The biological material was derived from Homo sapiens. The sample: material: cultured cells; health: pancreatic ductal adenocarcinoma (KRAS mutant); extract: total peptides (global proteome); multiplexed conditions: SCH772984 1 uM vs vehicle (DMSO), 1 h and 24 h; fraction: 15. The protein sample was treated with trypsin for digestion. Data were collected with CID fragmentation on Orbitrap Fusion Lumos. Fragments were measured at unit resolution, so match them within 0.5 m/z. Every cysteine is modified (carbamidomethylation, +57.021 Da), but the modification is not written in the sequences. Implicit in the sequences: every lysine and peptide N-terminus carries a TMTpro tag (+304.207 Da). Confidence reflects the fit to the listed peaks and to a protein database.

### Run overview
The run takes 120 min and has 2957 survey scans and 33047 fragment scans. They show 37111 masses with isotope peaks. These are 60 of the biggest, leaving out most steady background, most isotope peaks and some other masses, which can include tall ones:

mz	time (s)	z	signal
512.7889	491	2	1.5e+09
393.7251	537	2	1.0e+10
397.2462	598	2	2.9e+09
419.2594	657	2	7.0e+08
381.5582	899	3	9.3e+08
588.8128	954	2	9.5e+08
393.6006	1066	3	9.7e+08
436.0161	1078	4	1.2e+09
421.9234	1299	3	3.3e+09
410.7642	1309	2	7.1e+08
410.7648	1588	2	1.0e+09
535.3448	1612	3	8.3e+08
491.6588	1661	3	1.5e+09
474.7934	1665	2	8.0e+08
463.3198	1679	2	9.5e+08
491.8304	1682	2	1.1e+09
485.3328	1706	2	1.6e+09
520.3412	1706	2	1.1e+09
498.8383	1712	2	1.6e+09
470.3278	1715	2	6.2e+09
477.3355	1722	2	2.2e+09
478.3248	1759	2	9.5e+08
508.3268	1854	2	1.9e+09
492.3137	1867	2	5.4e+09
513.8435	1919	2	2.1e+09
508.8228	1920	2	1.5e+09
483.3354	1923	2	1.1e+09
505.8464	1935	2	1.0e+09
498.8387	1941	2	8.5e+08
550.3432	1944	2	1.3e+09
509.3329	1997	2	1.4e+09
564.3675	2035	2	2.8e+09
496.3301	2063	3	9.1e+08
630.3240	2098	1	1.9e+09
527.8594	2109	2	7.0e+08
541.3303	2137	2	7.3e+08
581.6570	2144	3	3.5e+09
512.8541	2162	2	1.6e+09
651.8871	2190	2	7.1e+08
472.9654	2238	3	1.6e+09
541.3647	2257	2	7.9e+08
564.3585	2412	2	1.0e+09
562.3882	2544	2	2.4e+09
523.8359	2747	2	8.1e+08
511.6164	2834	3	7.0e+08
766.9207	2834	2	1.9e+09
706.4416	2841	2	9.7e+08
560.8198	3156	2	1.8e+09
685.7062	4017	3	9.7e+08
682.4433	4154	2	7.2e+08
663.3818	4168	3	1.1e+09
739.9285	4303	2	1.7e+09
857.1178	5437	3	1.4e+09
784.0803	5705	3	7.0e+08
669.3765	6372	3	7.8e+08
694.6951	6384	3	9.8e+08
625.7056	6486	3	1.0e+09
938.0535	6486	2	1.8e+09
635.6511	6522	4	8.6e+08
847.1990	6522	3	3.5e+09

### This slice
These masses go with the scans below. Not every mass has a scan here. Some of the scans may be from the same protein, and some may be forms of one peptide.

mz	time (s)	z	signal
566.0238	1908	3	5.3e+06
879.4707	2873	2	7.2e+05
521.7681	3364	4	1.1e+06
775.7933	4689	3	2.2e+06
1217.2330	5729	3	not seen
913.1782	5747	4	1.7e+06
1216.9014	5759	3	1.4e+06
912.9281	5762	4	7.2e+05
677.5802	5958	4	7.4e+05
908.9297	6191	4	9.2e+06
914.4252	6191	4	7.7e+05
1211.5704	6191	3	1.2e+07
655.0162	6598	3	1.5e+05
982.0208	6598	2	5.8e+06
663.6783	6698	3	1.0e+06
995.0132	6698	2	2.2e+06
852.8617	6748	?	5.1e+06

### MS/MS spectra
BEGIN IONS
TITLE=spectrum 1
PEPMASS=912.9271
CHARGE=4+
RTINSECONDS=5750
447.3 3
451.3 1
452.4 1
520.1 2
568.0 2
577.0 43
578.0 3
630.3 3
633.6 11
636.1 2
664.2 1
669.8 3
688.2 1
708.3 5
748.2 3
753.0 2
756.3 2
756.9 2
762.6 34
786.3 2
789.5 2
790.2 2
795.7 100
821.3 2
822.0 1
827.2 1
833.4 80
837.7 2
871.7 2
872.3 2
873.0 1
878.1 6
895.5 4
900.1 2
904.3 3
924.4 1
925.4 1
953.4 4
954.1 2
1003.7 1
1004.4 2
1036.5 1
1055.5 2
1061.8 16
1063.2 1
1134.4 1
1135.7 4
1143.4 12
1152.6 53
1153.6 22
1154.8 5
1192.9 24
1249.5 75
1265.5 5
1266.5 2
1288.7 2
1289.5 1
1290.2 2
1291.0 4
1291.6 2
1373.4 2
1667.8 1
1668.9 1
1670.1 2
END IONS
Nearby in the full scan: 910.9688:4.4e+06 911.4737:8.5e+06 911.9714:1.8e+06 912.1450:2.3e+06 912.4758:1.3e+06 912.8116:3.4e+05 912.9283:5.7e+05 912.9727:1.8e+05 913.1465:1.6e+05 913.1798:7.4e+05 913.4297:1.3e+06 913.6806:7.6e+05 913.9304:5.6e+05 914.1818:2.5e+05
What it could be:
1. GM[Oxidation]QELGVHPDQETYTDYVIPCFDSVNSAR	confident, 99%
Source protein: Leucine-rich PPR motif-containing protein, mitochondrial (LRPPRC, P42704)
Identified fragments: [(447.3, "y(4)"), (895.5, "y(8)"), (1152.6, "y(10)"), (577.0, "y(10)^2"), (1265.5, "y(11)"), (756.9, "b(11)^2"), (953.4, "b(14)^2"), (1061.8, "b(16)^2"), (1143.4, "b(17)^2"), (1192.9, "b(18)^2"), (1249.5, "b(19)^2"), (633.6, "y(11)^2 or y(6)"), (1153.6, "y(10) isotope"), (1266.5, "y(11) isotope")]

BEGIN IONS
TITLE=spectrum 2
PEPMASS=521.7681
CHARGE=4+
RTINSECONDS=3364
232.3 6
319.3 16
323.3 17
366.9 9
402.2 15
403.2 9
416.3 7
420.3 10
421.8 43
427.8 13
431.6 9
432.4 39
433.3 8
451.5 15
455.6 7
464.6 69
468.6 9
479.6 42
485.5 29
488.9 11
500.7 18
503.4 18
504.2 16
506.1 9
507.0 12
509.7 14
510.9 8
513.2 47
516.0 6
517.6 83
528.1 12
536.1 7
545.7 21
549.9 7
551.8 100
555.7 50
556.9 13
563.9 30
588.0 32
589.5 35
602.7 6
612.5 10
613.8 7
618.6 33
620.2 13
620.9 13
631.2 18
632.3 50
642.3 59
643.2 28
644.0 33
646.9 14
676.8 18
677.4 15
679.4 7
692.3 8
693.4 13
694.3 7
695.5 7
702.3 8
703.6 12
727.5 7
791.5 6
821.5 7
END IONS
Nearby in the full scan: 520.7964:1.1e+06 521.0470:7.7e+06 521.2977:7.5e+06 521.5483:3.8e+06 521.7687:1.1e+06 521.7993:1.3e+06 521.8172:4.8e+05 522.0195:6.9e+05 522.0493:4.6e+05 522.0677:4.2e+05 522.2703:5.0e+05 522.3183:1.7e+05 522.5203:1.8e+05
What it could be:
1. HEHCEELLTQALSGR	confident, 98%
Source protein: Arf-GAP with SH3 domain, ANK repeat and PH domain-containing protein 2 (ASAP2, O43150)
Identified fragments: [(232.3, "y(2)"), (319.3, "y(3)"), (432.4, "y(4)"), (503.4, "y(5)"), (366.9, "y(7)^2"), (563.9, "b(6)^2"), (727.5, "b(9)^2"), (791.5, "b(10)^2"), (551.8, "b(11)^3"), (589.5, "b(12)^3"), (618.6, "b(13)^3"), (517.6, "parent-18^4"), (433.3, "y(4) isotope")]

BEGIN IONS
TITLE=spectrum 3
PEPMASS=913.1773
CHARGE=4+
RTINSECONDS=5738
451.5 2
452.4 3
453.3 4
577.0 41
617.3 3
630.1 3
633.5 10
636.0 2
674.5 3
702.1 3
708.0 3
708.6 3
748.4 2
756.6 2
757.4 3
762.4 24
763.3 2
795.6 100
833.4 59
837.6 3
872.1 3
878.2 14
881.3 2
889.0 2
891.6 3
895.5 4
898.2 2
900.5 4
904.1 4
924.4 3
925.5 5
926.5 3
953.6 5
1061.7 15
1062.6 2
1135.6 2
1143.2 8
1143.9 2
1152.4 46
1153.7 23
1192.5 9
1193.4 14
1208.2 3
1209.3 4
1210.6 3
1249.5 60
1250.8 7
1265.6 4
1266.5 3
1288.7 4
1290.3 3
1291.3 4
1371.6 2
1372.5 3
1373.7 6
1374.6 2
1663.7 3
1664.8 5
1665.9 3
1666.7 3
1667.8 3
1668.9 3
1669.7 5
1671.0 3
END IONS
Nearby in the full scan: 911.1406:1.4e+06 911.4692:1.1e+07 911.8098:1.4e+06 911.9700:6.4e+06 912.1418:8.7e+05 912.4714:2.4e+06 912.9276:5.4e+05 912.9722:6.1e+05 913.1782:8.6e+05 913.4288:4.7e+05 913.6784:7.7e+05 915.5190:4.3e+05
What it could be:
1. GM[Oxidation]QELGVHPDQETYTDYVIPCFDSVNSAR as its M+1 isotope	probable, 85%
2. something else	unlikely, 15%
Source protein: Leucine-rich PPR motif-containing protein, mitochondrial (LRPPRC, P42704)
Identified fragments: [(895.5, "y(8)"), (1152.4, "y(10)"), (577.0, "y(10)^2"), (1265.6, "y(11)"), (953.6, "b(14)^2"), (1061.7, "b(16)^2"), (1143.2, "b(17)^2"), (1192.5, "b(18)^2"), (1249.5, "b(19)^2"), (1135.6, "y(10)-17"), (633.5, "y(6) or y(11)^2"), (1266.5, "y(11) isotope")]

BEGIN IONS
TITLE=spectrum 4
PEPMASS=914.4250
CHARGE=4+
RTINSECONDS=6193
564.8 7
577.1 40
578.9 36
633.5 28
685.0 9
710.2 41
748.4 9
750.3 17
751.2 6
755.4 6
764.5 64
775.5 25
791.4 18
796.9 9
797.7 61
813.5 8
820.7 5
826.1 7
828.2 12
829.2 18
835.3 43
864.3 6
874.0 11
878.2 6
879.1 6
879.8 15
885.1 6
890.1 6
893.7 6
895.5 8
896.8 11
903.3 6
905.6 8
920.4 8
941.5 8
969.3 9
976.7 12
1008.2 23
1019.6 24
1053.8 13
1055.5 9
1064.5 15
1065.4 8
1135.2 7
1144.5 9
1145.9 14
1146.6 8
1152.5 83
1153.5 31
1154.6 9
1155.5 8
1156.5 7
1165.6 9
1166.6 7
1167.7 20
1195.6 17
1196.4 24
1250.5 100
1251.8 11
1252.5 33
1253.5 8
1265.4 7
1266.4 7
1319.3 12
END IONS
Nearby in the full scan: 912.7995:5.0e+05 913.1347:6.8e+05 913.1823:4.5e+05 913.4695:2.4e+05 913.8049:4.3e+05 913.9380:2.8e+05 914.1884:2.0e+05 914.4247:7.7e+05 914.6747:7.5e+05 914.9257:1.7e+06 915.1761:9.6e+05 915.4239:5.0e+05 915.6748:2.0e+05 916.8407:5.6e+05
Against scan 1, this peptide measures about 5.99 Da heavier. The peaks in common include scan 1's y(8), y(10) and y(10)^2. Moved by the same mass, divided by the ion's charge: that scan's b(16)^2 to 1064.5, b(18)^2 to 1195.6, b(19)^2 to 1252.5.
What it could be:
1. GMQELGVHPDQETYTDYVIPCFDSVNSAR plus a sodium ion in place of a proton (+21.982 Da), site not determined	probable, 90%
Source protein: Leucine-rich PPR motif-containing protein, mitochondrial (LRPPRC, P42704)
Identified fragments: [(748.4, "y(7)"), (895.5, "y(8)"), (1055.5, "y(9)"), (1152.5, "y(10)"), (577.1, "y(10)^2"), (764.5, "y(13)^2"), (1250.5, "y(21)^2"), (969.3, "y(25)^3"), (750.3, "b(4)"), (920.4, "b(6)"), (1019.6, "b(7)"), (578.9, "b(8)^2"), (685.0, "b(10)^2"), (813.5, "b(12)^2"), (1064.5, "b(16)^2"), (1145.9, "b(17)^2"), (1195.6, "b(18)^2"), (1252.5, "b(19)^2"), (1135.2, "y(19)-18^2"), (633.5, "y(6) or y(11)^2"), (751.2, "b(4) isotope"), (1153.5, "y(10) isotope")]

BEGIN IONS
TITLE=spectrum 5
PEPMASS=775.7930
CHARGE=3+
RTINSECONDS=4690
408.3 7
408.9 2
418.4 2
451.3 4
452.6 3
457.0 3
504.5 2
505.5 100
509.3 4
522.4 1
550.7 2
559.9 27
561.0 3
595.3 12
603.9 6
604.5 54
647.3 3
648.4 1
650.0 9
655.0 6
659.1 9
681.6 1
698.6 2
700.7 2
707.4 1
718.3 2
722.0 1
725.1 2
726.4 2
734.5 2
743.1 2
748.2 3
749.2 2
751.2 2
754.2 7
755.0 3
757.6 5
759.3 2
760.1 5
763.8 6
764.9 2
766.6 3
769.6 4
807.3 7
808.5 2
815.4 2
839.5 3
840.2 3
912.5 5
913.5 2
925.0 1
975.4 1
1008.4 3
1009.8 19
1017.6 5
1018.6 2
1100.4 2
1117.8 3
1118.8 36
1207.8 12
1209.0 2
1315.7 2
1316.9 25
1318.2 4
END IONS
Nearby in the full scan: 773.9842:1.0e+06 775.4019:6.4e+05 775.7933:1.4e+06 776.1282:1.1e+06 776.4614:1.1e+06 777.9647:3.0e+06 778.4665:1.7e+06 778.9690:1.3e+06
What it could be:
1. VTSTNPLTPTPPPPVAK	confident, 99%
Source protein: Arf-GAP with SH3 domain, ANK repeat and PH domain-containing protein 2 (ASAP2, O43150)
Identified fragments: [(451.3, "y(1)"), (457.0, "y(6)^2"), (1009.8, "y(7)"), (1207.8, "y(9)"), (604.5, "y(9)^2"), (655.0, "y(10)^2"), (760.1, "y(12)^2"), (505.5, "b(2)"), (1017.6, "b(7)"), (1118.8, "b(8)"), (559.9, "b(8)^2"), (1316.9, "b(10)"), (659.1, "b(10)^2"), (504.5, "y(2)-18"), (595.3, "y(9)-18^2"), (650.0, "b(10)-18^2"), (1018.6, "b(7) isotope"), (1209.0, "y(9) isotope")]

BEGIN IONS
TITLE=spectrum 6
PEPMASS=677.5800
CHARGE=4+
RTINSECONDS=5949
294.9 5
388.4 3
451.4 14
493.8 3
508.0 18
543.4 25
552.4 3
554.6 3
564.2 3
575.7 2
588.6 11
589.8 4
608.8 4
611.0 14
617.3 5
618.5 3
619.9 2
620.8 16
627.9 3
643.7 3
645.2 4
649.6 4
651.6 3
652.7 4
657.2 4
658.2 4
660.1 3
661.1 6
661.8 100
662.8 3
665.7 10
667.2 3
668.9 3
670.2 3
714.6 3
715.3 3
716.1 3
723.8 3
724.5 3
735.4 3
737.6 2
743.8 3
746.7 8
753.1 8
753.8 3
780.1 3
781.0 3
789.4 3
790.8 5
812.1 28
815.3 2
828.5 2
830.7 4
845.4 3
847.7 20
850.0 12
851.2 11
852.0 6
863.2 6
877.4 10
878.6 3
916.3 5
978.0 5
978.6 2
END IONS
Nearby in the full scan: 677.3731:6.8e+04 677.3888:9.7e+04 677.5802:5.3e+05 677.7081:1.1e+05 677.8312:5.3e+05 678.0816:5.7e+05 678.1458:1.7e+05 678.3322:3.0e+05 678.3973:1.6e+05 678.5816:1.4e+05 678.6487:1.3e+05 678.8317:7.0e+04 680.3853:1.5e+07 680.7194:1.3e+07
What it could be:
1. PSQMEHAMETMM[Oxidation]FTFHK	likely, 80%
2. PSQMEHAMETM[Oxidation]MFTFHK	unlikely, 20%
Source protein: Protein S100-A10 (S100A10, P60903)
Identified fragments under the best match: [(451.4, "y(1)"), (588.6, "y(2)"), (735.4, "y(3)"), (812.1, "y(10)^2"), (847.7, "y(11)^2"), (611.0, "y(12)^3"), (617.3, "b(3)"), (877.4, "b(5)"), (508.0, "b(6)^2"), (543.4, "b(7)^2"), (753.1, "b(16)^3"), (878.6, "b(5) isotope")]

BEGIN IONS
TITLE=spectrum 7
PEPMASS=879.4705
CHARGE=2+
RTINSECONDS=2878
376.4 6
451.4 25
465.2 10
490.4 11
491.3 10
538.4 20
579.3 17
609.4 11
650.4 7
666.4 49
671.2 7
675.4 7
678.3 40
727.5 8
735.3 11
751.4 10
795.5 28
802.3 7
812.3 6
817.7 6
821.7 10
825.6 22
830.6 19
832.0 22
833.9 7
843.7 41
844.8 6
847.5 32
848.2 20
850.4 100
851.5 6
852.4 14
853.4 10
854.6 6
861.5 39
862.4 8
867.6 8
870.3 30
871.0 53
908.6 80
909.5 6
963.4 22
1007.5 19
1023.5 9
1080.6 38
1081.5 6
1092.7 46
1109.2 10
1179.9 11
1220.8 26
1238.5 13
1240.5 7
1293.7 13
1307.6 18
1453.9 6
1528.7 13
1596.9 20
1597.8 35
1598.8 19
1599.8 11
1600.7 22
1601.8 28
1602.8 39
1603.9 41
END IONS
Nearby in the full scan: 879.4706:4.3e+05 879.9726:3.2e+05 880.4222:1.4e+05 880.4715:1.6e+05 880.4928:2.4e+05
What it could be:
1. CNVGDIEGASK	confident, 99%
Source protein: Leucine-rich PPR motif-containing protein, mitochondrial (LRPPRC, P42704)
Identified fragments: [(451.4, "y(1)"), (538.4, "y(2)"), (609.4, "y(3)"), (666.4, "y(4)"), (795.5, "y(5)"), (908.6, "y(6)"), (1023.5, "y(7)"), (1080.6, "y(8)"), (1179.9, "y(9)"), (1293.7, "y(10)"), (465.2, "b(1)"), (579.3, "b(2)"), (678.3, "b(3)"), (735.3, "b(4)"), (850.4, "b(5)"), (963.4, "b(6)"), (1092.7, "b(7)"), (1220.8, "b(9)"), (1307.6, "b(10)"), (650.4, "a(3)"), (870.3, "parent-18^2"), (851.5, "b(5) isotope"), (909.5, "y(6) isotope"), (1081.5, "y(8) isotope")]

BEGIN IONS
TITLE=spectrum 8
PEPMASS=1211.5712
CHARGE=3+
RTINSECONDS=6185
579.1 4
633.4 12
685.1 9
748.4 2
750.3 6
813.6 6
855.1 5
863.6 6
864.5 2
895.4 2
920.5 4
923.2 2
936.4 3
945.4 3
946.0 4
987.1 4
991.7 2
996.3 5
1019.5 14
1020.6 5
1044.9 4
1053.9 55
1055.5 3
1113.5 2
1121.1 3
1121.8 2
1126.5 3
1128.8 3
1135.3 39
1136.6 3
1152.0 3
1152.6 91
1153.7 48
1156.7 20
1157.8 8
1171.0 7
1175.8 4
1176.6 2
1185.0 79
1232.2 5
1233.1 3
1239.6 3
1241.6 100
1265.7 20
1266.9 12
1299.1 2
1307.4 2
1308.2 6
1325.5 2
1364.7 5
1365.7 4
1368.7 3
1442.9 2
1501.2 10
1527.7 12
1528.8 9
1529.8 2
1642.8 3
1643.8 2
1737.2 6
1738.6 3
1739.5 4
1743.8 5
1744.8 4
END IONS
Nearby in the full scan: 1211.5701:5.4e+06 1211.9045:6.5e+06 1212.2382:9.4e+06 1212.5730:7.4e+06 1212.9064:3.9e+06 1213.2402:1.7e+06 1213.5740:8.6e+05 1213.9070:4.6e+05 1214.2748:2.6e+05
Compared with scan 1, this peptide measures about 15.99 Da lighter. The peaks in common include scan 1's y(10) and y(11). Moved by the same mass, divided by the ion's charge: scan 1's b(16)^2 to 1053.9, b(17)^2 to 1135.3, b(18)^2 to 1185.0, b(19)^2 to 1241.6.
What it could be:
1. GMQELGVHPDQETYTDYVIPCFDSVNSAR	confident, 99%
Source protein: Leucine-rich PPR motif-containing protein, mitochondrial (LRPPRC, P42704)
Identified fragments: [(633.4, "y(6)"), (748.4, "y(7)"), (1055.5, "y(9)"), (1152.6, "y(10)"), (1265.7, "y(11)"), (1364.7, "y(12)"), (1527.7, "y(13)"), (1642.8, "y(14)"), (1743.8, "y(15)"), (750.3, "b(4)"), (863.6, "b(5)"), (920.5, "b(6)"), (1019.5, "b(7)"), (1156.7, "b(8)"), (1368.7, "b(10)"), (685.1, "b(10)^2"), (1053.9, "b(16)^2"), (1135.3, "b(17)^2"), (1185.0, "b(18)^2"), (1241.6, "b(19)^2"), (1501.2, "b(23)^2"), (1232.2, "b(19)-18^2"), (991.7, "a(7)"), (864.5, "b(5) isotope"), (1020.6, "b(7) isotope"), (1153.7, "y(10) isotope"), (1157.8, "b(8) isotope"), (1266.9, "y(11) isotope"), (1365.7, "y(12) isotope"), (1528.8, "y(13) isotope"), (1643.8, "y(14) isotope"), (1744.8, "y(15) isotope")]

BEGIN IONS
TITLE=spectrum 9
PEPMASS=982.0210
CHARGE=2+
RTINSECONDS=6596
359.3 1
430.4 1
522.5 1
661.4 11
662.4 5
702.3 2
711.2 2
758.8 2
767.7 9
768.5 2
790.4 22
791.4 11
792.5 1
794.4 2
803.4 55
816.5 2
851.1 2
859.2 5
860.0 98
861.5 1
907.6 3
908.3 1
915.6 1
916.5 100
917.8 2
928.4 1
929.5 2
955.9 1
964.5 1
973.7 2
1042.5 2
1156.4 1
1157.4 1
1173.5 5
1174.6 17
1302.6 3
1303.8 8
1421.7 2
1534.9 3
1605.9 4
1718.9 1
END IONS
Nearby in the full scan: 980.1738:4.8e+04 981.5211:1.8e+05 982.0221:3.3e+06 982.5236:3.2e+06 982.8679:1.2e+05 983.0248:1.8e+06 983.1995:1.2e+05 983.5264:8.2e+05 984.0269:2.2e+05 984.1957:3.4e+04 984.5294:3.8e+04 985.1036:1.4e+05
What it could be:
1. DAGIEPGPDTYLALLN	probable, 85%
2. something else	unlikely, 15%
Source protein: Leucine-rich PPR motif-containing protein, mitochondrial (LRPPRC, P42704)
Identified fragments: [(1173.5, "y(11)"), (1302.6, "y(12)"), (661.4, "b(4)"), (790.4, "b(5)"), (916.5, "a(7)"), (662.4, "b(4) isotope"), (791.4, "b(5) isotope")]

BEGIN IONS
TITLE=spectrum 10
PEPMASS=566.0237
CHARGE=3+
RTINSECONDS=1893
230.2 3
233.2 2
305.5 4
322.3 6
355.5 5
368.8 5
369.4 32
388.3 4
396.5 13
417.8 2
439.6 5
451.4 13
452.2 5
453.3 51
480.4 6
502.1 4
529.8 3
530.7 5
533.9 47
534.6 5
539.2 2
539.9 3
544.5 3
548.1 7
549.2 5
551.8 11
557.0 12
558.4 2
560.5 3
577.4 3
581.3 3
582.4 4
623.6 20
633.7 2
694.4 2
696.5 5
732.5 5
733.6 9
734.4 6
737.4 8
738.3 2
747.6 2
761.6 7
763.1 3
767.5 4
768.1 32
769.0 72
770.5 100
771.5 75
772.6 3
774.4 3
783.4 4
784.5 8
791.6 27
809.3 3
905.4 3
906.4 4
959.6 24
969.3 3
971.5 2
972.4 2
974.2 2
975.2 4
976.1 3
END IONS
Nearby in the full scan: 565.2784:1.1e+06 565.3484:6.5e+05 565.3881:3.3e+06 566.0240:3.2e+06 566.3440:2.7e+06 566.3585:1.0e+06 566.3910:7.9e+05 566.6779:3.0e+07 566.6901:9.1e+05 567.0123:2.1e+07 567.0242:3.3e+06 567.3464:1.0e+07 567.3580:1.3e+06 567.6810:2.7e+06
What it could be:
1. KPAPGADK	confident, 98%
Source protein: Arf-GAP with SH3 domain, ANK repeat and PH domain-containing protein 2 (ASAP2, O43150)
Identified fragments: [(451.4, "y(1)"), (694.4, "y(4)"), (791.6, "y(5)"), (396.5, "y(5)^2"), (959.6, "y(7)"), (480.4, "y(7)^2"), (737.4, "b(1)"), (369.4, "b(1)^2"), (453.3, "b(3)^2"), (623.6, "b(7)^2"), (557.0, "b(6)-18^2"), (452.2, "y(1) isotope"), (738.3, "b(1) isotope")]

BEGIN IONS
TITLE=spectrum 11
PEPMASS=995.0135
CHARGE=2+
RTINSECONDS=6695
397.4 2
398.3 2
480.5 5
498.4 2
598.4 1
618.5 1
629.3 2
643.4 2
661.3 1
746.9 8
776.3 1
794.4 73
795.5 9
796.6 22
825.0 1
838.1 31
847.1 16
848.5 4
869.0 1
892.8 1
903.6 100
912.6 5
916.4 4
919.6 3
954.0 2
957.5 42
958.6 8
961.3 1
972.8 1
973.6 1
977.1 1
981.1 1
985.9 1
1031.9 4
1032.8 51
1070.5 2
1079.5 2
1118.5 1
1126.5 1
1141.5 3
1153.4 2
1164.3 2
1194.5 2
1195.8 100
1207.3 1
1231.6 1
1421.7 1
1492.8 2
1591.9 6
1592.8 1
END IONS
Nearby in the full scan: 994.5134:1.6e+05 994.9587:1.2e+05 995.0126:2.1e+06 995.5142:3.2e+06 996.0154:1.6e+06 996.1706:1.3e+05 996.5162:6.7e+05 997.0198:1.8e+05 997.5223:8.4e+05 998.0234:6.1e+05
What it could be:
1. DVVTEAIYPEAVTMF	confident, 99%
Source protein: Serine/threonine-protein phosphatase 2A 56 kDa regulatory subunit delta isoform (PPP2R5D, Q14738)
Identified fragments: [(794.4, "y(7)"), (957.5, "y(8)"), (1141.5, "y(10)"), (848.5, "b(5)"), (919.6, "b(6)"), (1032.8, "b(7)"), (1195.8, "b(8)"), (1492.8, "b(11)"), (1591.9, "b(12)"), (795.5, "y(7) isotope"), (958.6, "y(8) isotope"), (1592.8, "b(12) isotope")]

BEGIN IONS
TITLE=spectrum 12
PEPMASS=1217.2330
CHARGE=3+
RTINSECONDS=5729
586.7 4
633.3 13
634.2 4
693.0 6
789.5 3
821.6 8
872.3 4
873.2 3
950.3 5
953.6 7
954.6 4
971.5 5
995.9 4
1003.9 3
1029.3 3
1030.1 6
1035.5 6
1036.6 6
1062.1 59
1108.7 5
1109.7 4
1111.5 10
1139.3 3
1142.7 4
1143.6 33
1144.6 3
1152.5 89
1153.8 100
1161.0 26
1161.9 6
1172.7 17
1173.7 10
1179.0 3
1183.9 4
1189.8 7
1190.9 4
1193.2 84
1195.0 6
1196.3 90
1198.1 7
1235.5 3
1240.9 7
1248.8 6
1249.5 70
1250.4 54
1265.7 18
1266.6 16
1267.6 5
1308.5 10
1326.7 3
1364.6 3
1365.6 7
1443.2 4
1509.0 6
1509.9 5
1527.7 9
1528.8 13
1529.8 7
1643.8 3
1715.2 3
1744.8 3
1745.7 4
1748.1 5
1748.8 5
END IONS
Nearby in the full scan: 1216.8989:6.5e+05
What it could be: unidentified

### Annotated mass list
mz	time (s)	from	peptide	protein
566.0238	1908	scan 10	KPAPGADK	ASAP2
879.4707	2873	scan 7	CNVGDIEGASK	LRPPRC
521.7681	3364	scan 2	HEHCEELLTQALSGR	ASAP2
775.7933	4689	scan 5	VTSTNPLTPTPPPPVAK	ASAP2
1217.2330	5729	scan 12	unknown	-
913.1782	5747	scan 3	GM[Oxidation]QELGVHPDQETYTDYVIPCFDSVNSAR as its M+1 isotope	LRPPRC
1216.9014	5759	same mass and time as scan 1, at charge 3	GM[Oxidation]QELGVHPDQETYTDYVIPCFDSVNSAR	LRPPRC
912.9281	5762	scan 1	GM[Oxidation]QELGVHPDQETYTDYVIPCFDSVNSAR	LRPPRC
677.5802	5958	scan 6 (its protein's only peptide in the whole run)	PSQMEHAMETMM[Oxidation]FTFHK (site uncertain)	S100A10 (rests on one peptide)
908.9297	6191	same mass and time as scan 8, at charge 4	GMQELGVHPDQETYTDYVIPCFDSVNSAR	LRPPRC
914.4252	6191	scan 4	GMQELGVHPDQETYTDYVIPCFDSVNSAR + a sodium ion in place of a proton (+21.982 Da) (site open)	LRPPRC
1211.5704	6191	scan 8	GMQELGVHPDQETYTDYVIPCFDSVNSAR	LRPPRC
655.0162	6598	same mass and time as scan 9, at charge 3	DAGIEPGPDTYLALLN	LRPPRC
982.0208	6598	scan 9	DAGIEPGPDTYLALLN	LRPPRC
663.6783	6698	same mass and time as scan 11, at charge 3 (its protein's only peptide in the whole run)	DVVTEAIYPEAVTMF	PPP2R5D (rests on one peptide)
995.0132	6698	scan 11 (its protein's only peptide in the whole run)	DVVTEAIYPEAVTMF	PPP2R5D (rests on one peptide)
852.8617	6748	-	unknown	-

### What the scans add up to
- Scans 1, 3, 4, 7, 8 and 9: 3 peptides of Leucine-rich PPR motif-containing protein, mitochondrial (LRPPRC, P42704). These scans cover residues 208-218, 260-275 and 464-492 of its 1394 residues.
- Scans 2, 5 and 10: 3 peptides of Arf-GAP with SH3 domain, ANK repeat and PH domain-containing protein 2 (ASAP2, O43150). These scans cover residues 666-680, 836-852 and 891-898 of its 1006 residues.